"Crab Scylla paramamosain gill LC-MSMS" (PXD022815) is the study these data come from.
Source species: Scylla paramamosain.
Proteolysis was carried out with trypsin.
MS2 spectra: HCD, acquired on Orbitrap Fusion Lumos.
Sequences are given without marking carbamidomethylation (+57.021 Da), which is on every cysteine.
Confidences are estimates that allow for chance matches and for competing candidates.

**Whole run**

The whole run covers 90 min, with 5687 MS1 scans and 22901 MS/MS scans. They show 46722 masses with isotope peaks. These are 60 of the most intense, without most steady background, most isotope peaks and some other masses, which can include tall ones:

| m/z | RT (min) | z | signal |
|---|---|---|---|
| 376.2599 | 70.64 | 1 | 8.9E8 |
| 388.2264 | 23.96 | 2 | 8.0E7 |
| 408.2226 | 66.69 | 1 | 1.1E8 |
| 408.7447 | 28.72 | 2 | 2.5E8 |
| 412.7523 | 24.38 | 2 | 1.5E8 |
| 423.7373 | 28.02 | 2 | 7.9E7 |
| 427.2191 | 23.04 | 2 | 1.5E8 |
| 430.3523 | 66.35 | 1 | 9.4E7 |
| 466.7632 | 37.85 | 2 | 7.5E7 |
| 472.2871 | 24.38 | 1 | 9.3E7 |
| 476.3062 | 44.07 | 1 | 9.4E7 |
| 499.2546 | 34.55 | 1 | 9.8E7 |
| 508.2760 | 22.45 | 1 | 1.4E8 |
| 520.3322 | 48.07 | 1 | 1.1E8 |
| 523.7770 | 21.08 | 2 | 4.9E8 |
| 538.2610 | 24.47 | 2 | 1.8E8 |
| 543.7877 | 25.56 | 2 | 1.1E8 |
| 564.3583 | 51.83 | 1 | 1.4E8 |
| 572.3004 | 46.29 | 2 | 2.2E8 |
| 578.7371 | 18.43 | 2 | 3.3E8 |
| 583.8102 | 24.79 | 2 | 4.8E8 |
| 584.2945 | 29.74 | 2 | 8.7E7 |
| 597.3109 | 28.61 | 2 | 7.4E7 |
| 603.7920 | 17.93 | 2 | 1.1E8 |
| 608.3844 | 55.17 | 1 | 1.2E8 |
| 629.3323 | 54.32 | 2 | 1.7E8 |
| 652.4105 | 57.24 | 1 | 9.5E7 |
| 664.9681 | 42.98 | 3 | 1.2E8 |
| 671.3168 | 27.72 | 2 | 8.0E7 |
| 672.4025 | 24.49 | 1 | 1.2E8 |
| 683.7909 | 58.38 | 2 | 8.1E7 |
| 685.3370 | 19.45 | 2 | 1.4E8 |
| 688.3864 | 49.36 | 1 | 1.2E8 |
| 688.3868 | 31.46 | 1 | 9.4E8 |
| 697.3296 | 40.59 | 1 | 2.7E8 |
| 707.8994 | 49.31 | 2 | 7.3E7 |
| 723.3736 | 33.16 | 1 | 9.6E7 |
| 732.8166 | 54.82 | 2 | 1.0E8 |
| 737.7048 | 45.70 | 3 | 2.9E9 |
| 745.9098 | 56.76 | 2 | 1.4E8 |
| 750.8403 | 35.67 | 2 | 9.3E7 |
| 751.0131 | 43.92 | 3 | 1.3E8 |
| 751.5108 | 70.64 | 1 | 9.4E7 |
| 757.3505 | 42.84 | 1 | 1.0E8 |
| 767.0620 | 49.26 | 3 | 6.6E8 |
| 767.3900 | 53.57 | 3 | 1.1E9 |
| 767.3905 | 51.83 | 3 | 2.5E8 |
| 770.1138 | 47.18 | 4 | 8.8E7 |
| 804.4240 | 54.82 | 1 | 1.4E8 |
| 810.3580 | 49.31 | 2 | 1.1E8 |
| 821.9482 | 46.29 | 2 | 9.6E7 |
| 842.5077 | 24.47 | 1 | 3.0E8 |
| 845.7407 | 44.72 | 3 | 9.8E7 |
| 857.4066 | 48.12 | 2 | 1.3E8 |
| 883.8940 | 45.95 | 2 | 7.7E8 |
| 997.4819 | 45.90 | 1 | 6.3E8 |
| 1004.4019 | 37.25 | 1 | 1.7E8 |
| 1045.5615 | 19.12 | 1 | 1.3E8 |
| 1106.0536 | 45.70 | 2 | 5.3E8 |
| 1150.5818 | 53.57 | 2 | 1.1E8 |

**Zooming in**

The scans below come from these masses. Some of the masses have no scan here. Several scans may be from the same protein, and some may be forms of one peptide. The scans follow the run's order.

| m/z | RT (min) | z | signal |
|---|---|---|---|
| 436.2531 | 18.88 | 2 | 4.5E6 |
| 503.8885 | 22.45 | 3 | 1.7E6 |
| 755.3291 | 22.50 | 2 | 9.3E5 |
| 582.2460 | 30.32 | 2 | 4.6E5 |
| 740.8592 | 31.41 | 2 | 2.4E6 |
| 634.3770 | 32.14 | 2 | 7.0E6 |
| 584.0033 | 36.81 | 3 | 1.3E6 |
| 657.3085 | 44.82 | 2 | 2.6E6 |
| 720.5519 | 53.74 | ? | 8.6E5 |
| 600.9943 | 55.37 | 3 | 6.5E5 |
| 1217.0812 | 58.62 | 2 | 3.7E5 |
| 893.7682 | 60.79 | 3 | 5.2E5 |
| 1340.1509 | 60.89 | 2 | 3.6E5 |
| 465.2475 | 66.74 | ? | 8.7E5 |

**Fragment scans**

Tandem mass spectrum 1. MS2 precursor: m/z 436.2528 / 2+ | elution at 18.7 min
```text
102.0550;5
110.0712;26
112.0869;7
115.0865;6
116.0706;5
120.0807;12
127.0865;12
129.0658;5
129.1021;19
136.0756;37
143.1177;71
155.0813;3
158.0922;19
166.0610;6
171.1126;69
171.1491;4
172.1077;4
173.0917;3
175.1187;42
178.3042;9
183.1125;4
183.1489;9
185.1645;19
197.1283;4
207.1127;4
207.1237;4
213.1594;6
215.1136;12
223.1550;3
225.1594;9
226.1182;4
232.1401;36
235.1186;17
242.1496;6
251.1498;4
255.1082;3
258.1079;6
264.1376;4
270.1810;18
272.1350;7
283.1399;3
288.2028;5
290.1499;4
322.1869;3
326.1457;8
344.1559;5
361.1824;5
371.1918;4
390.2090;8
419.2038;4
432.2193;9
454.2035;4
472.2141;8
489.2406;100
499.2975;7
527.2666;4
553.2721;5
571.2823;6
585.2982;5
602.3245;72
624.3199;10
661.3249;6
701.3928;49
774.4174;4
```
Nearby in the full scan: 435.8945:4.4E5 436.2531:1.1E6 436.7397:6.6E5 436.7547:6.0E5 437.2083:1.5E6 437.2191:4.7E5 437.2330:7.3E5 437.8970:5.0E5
Proposed sequence: AVVLGAEGR [secure]
Protein: Delta(3,5)-Delta(2,4)-dienoyl-CoA isomerase, mitochondrial (O3P69_019422, A0AAW0SZT9)
Peak labels:
489.2406 → y5
602.3245 → y6
143.1177 → a2
171.1126 → b2
701.3928 → y7
175.1187 → y1
232.1401 → y2
158.0922 → y1-NH3
185.1645 → internal-VL-CO
270.1810 → b3
215.1136 → y2-NH3
432.2193 → y4
472.2141 → y5-NH3
112.0869 → imm(R-NH3)
242.1496 → internal-LGA
258.1079 → internal-GAE
213.1594 → internal-VL
344.1559 → y3-NH3
129.0658 → internal-GA
585.2982 → y6-NH3
361.1824 → y3
102.0550 → imm(E)
371.1918 → internal-LGAE

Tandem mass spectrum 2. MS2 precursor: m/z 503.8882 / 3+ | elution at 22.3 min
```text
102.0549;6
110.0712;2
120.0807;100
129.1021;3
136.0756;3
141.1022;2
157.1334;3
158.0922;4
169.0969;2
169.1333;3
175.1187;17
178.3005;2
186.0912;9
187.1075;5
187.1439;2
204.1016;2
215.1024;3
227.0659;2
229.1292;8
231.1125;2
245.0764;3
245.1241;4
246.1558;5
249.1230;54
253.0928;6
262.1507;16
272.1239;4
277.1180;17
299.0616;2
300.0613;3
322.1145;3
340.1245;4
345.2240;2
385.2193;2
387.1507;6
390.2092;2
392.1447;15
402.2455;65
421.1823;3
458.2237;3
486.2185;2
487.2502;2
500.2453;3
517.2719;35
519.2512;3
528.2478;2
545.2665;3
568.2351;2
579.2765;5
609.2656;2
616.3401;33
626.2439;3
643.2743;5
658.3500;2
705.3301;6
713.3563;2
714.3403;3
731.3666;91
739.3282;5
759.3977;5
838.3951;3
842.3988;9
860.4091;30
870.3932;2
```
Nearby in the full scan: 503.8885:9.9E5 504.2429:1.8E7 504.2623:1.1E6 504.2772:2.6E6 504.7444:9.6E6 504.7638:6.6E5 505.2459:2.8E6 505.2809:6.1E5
Proposed sequence: DHSVEEGLDYM(ox)AK [probable]
Protein: Delta(3,5)-Delta(2,4)-dienoyl-CoA isomerase, mitochondrial (O3P69_019422, A0AAW0SZT9)
Peak labels:
102.0549 → imm(E)
253.0928 → b2
739.3282 → y6-NH3
579.2765 → y5-CH4SO
643.2743 → y5
340.1245 → b3
626.2439 → y5-NH3
421.1823 → b4-H2O
322.1145 → b3-H2O
129.1021 → y1-H2O
136.0756 → imm(Y)
568.2351 → b5
110.0712 → imm(H)
528.2478 → y4

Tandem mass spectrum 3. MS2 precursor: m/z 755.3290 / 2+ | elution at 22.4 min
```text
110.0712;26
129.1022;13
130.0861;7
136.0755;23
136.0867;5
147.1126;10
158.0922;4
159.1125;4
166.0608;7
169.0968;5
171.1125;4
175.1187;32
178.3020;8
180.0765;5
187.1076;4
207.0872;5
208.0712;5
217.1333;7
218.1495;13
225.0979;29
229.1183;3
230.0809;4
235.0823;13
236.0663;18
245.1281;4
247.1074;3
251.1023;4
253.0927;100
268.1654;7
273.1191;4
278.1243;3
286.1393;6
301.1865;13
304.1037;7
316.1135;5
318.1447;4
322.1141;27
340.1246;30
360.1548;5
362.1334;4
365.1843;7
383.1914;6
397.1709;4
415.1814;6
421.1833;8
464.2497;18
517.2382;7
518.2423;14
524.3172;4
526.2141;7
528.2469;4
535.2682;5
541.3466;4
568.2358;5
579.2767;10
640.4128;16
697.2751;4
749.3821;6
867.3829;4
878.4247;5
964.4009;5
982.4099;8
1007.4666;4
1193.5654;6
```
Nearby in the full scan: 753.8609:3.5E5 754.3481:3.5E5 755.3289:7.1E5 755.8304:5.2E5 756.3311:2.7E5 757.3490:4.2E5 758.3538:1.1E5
Same neutral mass as scan 2, in a different charge state and at about the same time. Recurring here: that scan's b2, b3, b5 and y4.
Proposed sequence: DHSVEEGLDYM(ox)AK [secure]
Protein: Delta(3,5)-Delta(2,4)-dienoyl-CoA isomerase, mitochondrial (O3P69_019422, A0AAW0SZT9)
Peak labels:
253.0927 → b2
340.1246 → b3
225.0979 → a2
322.1141 → b3-H2O
110.0712 → imm(H)
136.0755 → imm(Y)
464.2497 → y4-CH4SO
235.0823 → b2-H2O
218.1495 → y2
129.1022 → y1-H2O
301.1865 → y3-CH4SO
579.2767 → y5-CH4SO
147.1126 → y1
982.4099 → b9
421.1833 → b4-H2O
365.1843 → y3
130.0861 → y1-NH3
286.1393 → internal-GLD
415.1814 → internal-VEEG
749.3821 → y7-CH4SO
1193.5654 → y11-CH4SO
878.4247 → y8-CH4SO
568.2358 → b5
964.4009 → b9-H2O
169.0968 → internal-SV-H2O
316.1135 → internal-EEG
1007.4666 → y9-CH4SO
867.3829 → b8
528.2469 → y4
159.1125 → internal-SV-CO
187.1076 → internal-SV
697.2751 → b6
171.1125 → internal-GL
229.1183 → internal-VE

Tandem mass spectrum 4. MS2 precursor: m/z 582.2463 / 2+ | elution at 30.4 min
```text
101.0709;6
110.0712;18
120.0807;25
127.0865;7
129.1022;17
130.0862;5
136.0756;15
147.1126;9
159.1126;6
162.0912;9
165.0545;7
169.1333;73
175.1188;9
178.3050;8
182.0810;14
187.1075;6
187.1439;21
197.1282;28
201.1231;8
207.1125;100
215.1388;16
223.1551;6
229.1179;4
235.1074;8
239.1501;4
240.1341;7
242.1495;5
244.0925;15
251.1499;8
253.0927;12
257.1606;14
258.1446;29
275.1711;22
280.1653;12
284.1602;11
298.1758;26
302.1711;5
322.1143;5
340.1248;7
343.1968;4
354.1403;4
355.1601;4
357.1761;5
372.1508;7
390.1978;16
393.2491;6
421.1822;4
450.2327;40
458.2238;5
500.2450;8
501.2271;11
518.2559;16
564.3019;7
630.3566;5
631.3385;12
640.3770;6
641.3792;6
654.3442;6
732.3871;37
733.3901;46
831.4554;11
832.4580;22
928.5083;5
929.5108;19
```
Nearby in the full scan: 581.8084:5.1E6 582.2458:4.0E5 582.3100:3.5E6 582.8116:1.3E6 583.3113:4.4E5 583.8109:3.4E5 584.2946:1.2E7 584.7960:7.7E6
Proposed sequence: DHSVEEGLDY [uncertain]
Protein: Delta(3,5)-Delta(2,4)-dienoyl-CoA isomerase, mitochondrial (O3P69_019422, A0AAW0SZT9), if the peptide is right
Peak labels:
110.0712 → imm(H)
136.0756 → imm(Y)
182.0810 → y1
253.0927 → b2
340.1248 → b3
322.1143 → b3-H2O
421.1822 → b4-H2O

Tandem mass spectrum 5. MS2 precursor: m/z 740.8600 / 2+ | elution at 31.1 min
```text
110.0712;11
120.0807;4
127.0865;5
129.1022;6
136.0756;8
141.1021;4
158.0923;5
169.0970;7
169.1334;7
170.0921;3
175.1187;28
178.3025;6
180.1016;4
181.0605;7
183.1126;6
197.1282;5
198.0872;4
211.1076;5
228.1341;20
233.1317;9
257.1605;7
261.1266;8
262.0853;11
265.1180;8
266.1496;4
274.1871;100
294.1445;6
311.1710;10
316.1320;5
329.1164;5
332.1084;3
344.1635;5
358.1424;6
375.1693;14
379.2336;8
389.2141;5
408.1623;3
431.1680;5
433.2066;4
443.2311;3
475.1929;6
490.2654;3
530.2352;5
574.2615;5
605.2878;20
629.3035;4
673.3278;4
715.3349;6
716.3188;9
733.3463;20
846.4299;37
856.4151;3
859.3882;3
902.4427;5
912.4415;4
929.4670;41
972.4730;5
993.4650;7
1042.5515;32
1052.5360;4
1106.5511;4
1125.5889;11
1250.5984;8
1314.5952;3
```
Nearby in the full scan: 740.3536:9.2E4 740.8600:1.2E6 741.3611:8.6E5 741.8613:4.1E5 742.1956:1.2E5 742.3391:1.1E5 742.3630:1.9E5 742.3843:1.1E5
Proposed sequence: LNM(ox)LM(ox)LQSEDVR [secure]
Protein: Delta(3,5)-Delta(2,4)-dienoyl-CoA isomerase, mitochondrial (O3P69_019422, A0AAW0SZT9)
Peak labels:
274.1871 → y2
929.4670 → y8-CH4SO
846.4299 → y7
1042.5515 → y9-CH4SO
175.1187 → y1
228.1341 → b2
733.3463 → y6
605.2878 → y5
375.1693 → b3
262.0853 → internal-NM(ox)
311.1710 → b3-CH4SO
233.1317 → internal-M(ox)L-CO
716.3188 → y6-NH3
261.1266 → internal-M(ox)L
993.4650 → y8
257.1605 → y2-NH3
358.1424 → b3-NH3
715.3349 → y6-H2O
211.1076 → b2-NH3
389.2141 → y3
158.0923 → y1-NH3
1106.5511 → y9
332.1084 → internal-SED
408.1623 → internal-M(ox)LM(ox)

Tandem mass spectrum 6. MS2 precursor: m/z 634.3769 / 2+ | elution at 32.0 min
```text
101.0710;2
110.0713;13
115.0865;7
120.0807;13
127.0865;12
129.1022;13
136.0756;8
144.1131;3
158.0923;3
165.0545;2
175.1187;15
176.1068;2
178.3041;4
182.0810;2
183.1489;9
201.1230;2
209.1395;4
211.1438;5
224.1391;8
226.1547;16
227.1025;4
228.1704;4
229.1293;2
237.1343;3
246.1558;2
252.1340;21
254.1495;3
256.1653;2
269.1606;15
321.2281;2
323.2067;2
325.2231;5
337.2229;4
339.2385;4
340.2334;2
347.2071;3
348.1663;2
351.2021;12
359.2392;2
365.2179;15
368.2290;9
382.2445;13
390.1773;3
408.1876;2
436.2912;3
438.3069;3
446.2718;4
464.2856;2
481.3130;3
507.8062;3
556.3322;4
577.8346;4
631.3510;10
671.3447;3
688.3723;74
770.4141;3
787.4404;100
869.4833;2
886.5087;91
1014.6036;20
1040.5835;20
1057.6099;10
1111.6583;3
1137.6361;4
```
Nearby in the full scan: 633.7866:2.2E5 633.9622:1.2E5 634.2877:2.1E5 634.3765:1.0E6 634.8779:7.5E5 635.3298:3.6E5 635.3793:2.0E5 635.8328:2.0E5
Proposed sequence: LPK(carb)VVGGQSLAR [favoured] or (carb)-LPKVVGGQSLAR [outside chance]
The site of the modification is ambiguous.
Protein: Delta(3,5)-Delta(2,4)-dienoyl-CoA isomerase, mitochondrial (O3P69_019422, A0AAW0SZT9)
Peak labels (first sequence):
787.4404 → y8
886.5087 → y9
688.3723 → y7
1040.5835 → y10-NH3
269.1606 → internal-PK(carb)
365.2179 → b3-NH3
175.1187 → y1
382.2445 → b3
631.3510 → y6
1057.6099 → y10
183.1489 → a2
368.2290 → internal-PK(carb)V
211.1438 → b2
1137.6361 → y11-NH3
446.2718 → y4
577.8346 → y11++
770.4141 → y8-NH3
671.3447 → y7-NH3
481.3130 → b4
158.0923 → y1-NH3
229.1293 → y2-NH3
246.1558 → y2
464.2856 → b4-NH3
869.4833 → y9-NH3
101.0710 → imm(Q)
201.1230 → internal-SL
256.1653 → internal-VVG
359.2392 → y3

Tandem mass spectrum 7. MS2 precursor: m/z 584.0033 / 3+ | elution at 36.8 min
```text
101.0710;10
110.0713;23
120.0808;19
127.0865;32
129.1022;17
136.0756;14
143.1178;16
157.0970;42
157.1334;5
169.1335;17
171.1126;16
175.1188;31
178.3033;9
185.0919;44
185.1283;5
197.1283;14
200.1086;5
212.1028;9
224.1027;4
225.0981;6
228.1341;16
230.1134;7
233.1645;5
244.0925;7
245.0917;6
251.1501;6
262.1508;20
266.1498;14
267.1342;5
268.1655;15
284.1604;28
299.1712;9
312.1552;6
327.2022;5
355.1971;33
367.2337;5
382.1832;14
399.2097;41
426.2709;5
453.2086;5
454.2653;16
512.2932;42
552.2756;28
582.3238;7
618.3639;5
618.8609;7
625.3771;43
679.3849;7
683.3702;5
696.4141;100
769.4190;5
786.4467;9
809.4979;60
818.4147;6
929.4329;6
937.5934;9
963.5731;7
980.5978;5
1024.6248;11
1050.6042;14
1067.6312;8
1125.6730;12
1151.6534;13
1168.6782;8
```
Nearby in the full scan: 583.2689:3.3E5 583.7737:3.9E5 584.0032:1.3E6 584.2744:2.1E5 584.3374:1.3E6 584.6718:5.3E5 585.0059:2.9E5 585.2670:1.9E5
Proposed sequence: SPVAVQTSK(carb)IALIHSR [probable]
Protein: Delta(3,5)-Delta(2,4)-dienoyl-CoA isomerase, mitochondrial (O3P69_019422, A0AAW0SZT9)
Peak labels:
696.4141 → y6
809.4979 → y7
185.0919 → b2
625.3771 → y5
157.0970 → a2
512.2932 → y4
399.2097 → y3
355.1971 → b4
175.1188 → y1
284.1604 → b3
110.0713 → imm(H)
262.1508 → y2
169.1335 → internal-PV-CO
171.1126 → internal-VA
454.2653 → b5
143.1178 → internal-VA-CO
228.1341 → internal-VQ
268.1655 → internal-PVA
382.1832 → y3-NH3
197.1283 → internal-PV
266.1498 → b3-H2O
1050.6042 → y9-NH3
1151.6534 → y10-NH3
101.0710 → imm(Q)
212.1028 → internal-QT-H2O
299.1712 → internal-AVQ
1168.6782 → y10
1067.6312 → y9
963.5731 → y8-NH3
582.3238 → b6
679.3849 → y6-NH3
230.1134 → internal-QT
251.1501 → internal-IH
225.0981 → internal-HS
367.2337 → internal-PVAV
980.5978 → y8
157.1334 → internal-IA-CO
327.2022 → a4
683.3702 → b7
200.1086 → y3++
185.1283 → internal-IA
426.2709 → a5

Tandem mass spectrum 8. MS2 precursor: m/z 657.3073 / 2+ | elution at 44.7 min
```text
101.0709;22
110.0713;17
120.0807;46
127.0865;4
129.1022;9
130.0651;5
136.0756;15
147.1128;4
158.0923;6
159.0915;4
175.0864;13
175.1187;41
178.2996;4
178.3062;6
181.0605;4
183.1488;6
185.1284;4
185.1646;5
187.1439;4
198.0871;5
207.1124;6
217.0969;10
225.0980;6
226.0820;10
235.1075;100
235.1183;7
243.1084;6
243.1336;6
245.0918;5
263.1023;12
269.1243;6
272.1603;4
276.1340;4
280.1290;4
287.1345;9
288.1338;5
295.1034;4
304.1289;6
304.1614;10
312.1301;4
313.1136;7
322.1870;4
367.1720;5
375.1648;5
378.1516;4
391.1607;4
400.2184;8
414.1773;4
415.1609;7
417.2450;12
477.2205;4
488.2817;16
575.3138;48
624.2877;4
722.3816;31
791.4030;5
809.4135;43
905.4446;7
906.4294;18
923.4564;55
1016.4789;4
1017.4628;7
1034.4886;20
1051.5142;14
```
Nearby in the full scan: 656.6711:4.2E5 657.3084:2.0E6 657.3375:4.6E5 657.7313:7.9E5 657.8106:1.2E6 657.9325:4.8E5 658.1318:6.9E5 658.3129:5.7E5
Proposed sequence: DFQNSFSALER [secure]
Protein: Delta(3,5)-Delta(2,4)-dienoyl-CoA isomerase, mitochondrial (O3P69_019422, A0AAW0SZT9)
Peak labels:
235.1075 → a2
923.4564 → y8
575.3138 → y5
120.0807 → imm(F)
809.4135 → y7
175.1187 → y1
722.3816 → y6
101.0709 → imm(Q)
1034.4886 → y9-NH3
906.4294 → y8-NH3
488.2817 → y4
1051.5142 → y9
263.1023 → b2
417.2450 → y3
304.1614 → y2
287.1345 → y2-NH3
400.2184 → y3-NH3
905.4446 → y8-H2O
158.0923 → y1-NH3
243.1336 → internal-LE
243.1084 → internal-QN
791.4030 → y7-H2O
245.0918 → b2-H2O
276.1340 → internal-FQ
391.1607 → b3
185.1284 → internal-AL
272.1603 → internal-SAL

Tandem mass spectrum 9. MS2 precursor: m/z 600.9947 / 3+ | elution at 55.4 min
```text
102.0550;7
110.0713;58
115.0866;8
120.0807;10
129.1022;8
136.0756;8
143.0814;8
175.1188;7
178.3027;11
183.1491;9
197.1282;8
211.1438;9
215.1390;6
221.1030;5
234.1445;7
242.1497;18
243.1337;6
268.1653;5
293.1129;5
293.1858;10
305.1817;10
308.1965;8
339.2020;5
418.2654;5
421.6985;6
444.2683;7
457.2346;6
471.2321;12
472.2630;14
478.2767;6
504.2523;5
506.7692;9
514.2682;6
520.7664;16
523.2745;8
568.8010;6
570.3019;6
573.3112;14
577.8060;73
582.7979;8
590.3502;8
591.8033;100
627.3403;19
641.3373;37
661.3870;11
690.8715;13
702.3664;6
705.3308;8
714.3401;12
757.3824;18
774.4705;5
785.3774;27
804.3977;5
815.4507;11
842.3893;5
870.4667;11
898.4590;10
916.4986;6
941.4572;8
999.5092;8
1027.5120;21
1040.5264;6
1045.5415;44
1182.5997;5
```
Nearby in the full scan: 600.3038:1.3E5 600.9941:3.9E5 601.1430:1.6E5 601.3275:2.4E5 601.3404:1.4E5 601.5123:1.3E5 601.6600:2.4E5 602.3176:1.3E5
Proposed sequence: ERLEEGALELAATIASK [probable]
Protein: Delta(3,5)-Delta(2,4)-dienoyl-CoA isomerase, mitochondrial (O3P69_019422, A0AAW0SZT9)
Peak labels:
785.3774 → b7
1027.5120 → b9
757.3824 → a7
714.3401 → b6
661.3870 → y7
870.4667 → a8
898.4590 → b8
305.1817 → y3
590.3502 → y6
999.5092 → a9
129.1022 → y1-H2O
234.1445 → y2
102.0550 → a1
418.2654 → y4
774.4705 → y8

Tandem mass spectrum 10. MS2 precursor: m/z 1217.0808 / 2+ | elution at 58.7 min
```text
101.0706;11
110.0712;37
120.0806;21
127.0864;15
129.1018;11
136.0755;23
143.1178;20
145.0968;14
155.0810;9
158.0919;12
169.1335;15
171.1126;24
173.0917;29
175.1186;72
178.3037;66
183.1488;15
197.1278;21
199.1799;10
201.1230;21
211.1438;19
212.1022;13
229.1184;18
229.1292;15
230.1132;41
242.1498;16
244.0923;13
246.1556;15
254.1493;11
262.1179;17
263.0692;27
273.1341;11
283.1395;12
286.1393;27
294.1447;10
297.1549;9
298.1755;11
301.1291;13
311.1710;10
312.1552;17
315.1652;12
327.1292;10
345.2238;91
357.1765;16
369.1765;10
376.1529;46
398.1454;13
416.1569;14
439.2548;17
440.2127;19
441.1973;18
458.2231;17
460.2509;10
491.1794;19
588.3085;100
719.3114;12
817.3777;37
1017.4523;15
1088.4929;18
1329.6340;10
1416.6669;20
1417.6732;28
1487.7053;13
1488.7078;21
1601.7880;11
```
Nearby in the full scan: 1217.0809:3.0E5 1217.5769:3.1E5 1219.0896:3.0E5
Proposed sequence: TAGIDLM(ox)DLASIGAAAEGGDGADVAR [secure]
Protein: Delta(3,5)-Delta(2,4)-dienoyl-CoA isomerase, mitochondrial (O3P69_019422, A0AAW0SZT9)
Peak labels:
588.3085 → y6
345.2238 → y3
175.1186 → y1
376.1529 → internal-DLM(ox)
230.1132 → b3
817.3777 → y9
173.0917 → b2
1417.6732 → y16 isotope
263.0692 → internal-M(ox)D
286.1393 → internal-GID
171.1126 → internal-GI
1488.7078 → y17 isotope
201.1230 → internal-SI
1416.6669 → y16
143.1178 → internal-GI-CO
440.2127 → b5-H2O
491.1794 → internal-DLM(ox)D
229.1184 → internal-ID
1088.4929 → y12
458.2231 → b5
357.1765 → internal-AGID
242.1498 → internal-AGI
246.1556 → y2
229.1292 → y2-NH3
1017.4523 → y11
145.0968 → a2
244.0923 → internal-EGG
1487.7053 → y17
212.1022 → b3-H2O
158.0919 → y1-NH3
460.2509 → y4
1329.6340 → y15
155.0810 → b2-H2O

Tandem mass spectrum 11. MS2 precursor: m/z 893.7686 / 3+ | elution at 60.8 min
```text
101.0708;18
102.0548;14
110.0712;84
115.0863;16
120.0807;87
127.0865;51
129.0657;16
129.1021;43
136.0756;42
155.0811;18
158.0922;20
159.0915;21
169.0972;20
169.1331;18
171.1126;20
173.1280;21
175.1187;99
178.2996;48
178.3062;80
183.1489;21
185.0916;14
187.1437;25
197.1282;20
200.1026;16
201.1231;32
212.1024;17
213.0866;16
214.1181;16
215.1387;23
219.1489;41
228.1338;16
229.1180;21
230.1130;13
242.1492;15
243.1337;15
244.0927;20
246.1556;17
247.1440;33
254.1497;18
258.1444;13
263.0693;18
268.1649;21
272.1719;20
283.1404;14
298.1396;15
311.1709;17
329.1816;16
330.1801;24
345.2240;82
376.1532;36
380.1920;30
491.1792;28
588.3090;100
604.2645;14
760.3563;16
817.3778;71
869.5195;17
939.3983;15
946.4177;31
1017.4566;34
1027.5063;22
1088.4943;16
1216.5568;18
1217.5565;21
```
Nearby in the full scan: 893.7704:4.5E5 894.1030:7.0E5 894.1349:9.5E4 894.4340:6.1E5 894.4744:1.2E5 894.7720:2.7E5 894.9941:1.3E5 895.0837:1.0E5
Compared with scan 10, the neutral mass is about 246.14 Da heavier. Shared peaks include scan 10's y1, y2, y3, y6, y9, y11 and y12.
Proposed sequence: VFTAGIDLM(ox)DLASIGAAAEGGDGADVAR [probable]
Protein: Delta(3,5)-Delta(2,4)-dienoyl-CoA isomerase, mitochondrial (O3P69_019422, A0AAW0SZT9)
Peak labels:
588.3090 → y6
175.1187 → y1
120.0807 → imm(F)
345.2240 → y3
817.3778 → y9
219.1489 → a2
376.1532 → internal-DLM(ox)
1017.4566 → y11
247.1440 → b2
946.4177 → y10
491.1792 → internal-DLM(ox)D
330.1801 → b3-H2O
1217.5565 → y14 isotope
244.0927 → internal-EGG
158.0922 → y1-NH3
1216.5568 → y14
246.1556 → y2
212.1024 → internal-TAG-H2O
760.3563 → y8
200.1026 → internal-GAA
329.1816 → internal-ASIG
214.1181 → internal-AAA
1088.4943 → y12
242.1492 → internal-AGI
102.0548 → imm(E)
258.1444 → internal-SIG
230.1130 → internal-TAG

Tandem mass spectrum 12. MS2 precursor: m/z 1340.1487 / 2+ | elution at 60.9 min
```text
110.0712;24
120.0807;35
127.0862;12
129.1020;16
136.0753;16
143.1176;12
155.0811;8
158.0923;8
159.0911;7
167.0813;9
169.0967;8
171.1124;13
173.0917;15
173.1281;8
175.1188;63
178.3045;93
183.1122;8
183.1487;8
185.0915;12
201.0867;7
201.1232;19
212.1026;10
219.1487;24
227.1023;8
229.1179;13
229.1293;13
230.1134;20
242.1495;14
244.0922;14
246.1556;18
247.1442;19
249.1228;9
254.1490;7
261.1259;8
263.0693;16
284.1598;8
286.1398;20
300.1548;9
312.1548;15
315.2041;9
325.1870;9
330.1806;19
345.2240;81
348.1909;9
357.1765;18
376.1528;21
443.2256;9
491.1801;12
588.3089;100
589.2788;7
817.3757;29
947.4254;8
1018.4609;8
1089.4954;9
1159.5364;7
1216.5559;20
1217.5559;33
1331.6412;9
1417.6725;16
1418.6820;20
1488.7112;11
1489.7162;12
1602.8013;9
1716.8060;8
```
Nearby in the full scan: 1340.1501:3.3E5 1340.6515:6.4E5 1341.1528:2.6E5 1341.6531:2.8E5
The same neutral mass as scan 11, in a different charge state and at about the same time. Shared peaks include scan 11's b2, y1, y2, y3, y6, y9 and y14.
Proposed sequence: VFTAGIDLM(ox)DLASIGAAAEGGDGADVAR [probable]
Protein: Delta(3,5)-Delta(2,4)-dienoyl-CoA isomerase, mitochondrial (O3P69_019422, A0AAW0SZT9)
Peak labels:
588.3089 → y6
345.2240 → y3
175.1188 → y1
120.0807 → imm(F)
817.3757 → y9
219.1487 → a2
376.1528 → internal-DLM(ox)
230.1134 → internal-TAG
1216.5559 → y14
286.1398 → internal-GID
247.1442 → b2
330.1806 → b3-H2O
201.1232 → internal-SI
246.1556 → y2
357.1765 → internal-AGID
263.0693 → internal-M(ox)D
173.0917 → internal-TA
242.1495 → internal-AGI
244.0922 → internal-EGG
229.1179 → internal-ID
171.1124 → internal-GI
491.1801 → internal-DLM(ox)D
143.1176 → internal-GI-CO
212.1026 → internal-TAG-H2O
300.1548 → internal-DLA
348.1909 → b3
443.2256 → y4-NH3
249.1228 → internal-FT
1331.6412 → parent-NH3++
158.0923 → y1-NH3
183.1122 → internal-SI-H2O
155.0811 → internal-TA-H2O
261.1259 → internal-LM(ox)
173.1281 → internal-SI-CO
1159.5364 → y13
201.0867 → internal-AE

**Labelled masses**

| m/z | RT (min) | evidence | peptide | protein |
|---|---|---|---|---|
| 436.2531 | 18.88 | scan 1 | AVVLGAEGR | Delta(3,5)-Delta(2,4)-dienoyl-CoA isomerase, mitochondrial (A0AAW0SZT9) |
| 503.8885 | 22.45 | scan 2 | DHSVEEGLDYM(ox)AK | Delta(3,5)-Delta(2,4)-dienoyl-CoA isomerase, mitochondrial (A0AAW0SZT9) |
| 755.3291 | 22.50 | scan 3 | DHSVEEGLDYM(ox)AK | Delta(3,5)-Delta(2,4)-dienoyl-CoA isomerase, mitochondrial (A0AAW0SZT9) |
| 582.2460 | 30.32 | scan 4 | DHSVEEGLDY (only a guess) | Delta(3,5)-Delta(2,4)-dienoyl-CoA isomerase, mitochondrial (A0AAW0SZT9), if the peptide is right |
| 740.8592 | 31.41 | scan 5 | LNM(ox)LM(ox)LQSEDVR | Delta(3,5)-Delta(2,4)-dienoyl-CoA isomerase, mitochondrial (A0AAW0SZT9) |
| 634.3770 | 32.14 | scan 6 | LPK(carb)VVGGQSLAR (site uncertain) | Delta(3,5)-Delta(2,4)-dienoyl-CoA isomerase, mitochondrial (A0AAW0SZT9) |
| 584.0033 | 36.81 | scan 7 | SPVAVQTSK(carb)IALIHSR | Delta(3,5)-Delta(2,4)-dienoyl-CoA isomerase, mitochondrial (A0AAW0SZT9) |
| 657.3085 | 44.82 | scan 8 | DFQNSFSALER | Delta(3,5)-Delta(2,4)-dienoyl-CoA isomerase, mitochondrial (A0AAW0SZT9) |
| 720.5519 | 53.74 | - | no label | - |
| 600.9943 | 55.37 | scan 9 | ERLEEGALELAATIASK | Delta(3,5)-Delta(2,4)-dienoyl-CoA isomerase, mitochondrial (A0AAW0SZT9) |
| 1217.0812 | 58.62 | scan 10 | TAGIDLM(ox)DLASIGAAAEGGDGADVAR | Delta(3,5)-Delta(2,4)-dienoyl-CoA isomerase, mitochondrial (A0AAW0SZT9) |
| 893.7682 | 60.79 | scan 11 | VFTAGIDLM(ox)DLASIGAAAEGGDGADVAR | Delta(3,5)-Delta(2,4)-dienoyl-CoA isomerase, mitochondrial (A0AAW0SZT9) |
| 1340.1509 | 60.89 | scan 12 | VFTAGIDLM(ox)DLASIGAAAEGGDGADVAR | Delta(3,5)-Delta(2,4)-dienoyl-CoA isomerase, mitochondrial (A0AAW0SZT9) |
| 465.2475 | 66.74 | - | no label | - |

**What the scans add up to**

- Scans 1, 2, 3, 5, 6, 7, 8, 9, 10, 11 and 12: 9 peptides of Delta(3,5)-Delta(2,4)-dienoyl-CoA isomerase, mitochondrial (O3P69_019422, A0AAW0SZT9). These scans cover residues 90-126, 137-147, 201-212 and 240-297 of its 316 residues. Scan 4 may belong here too.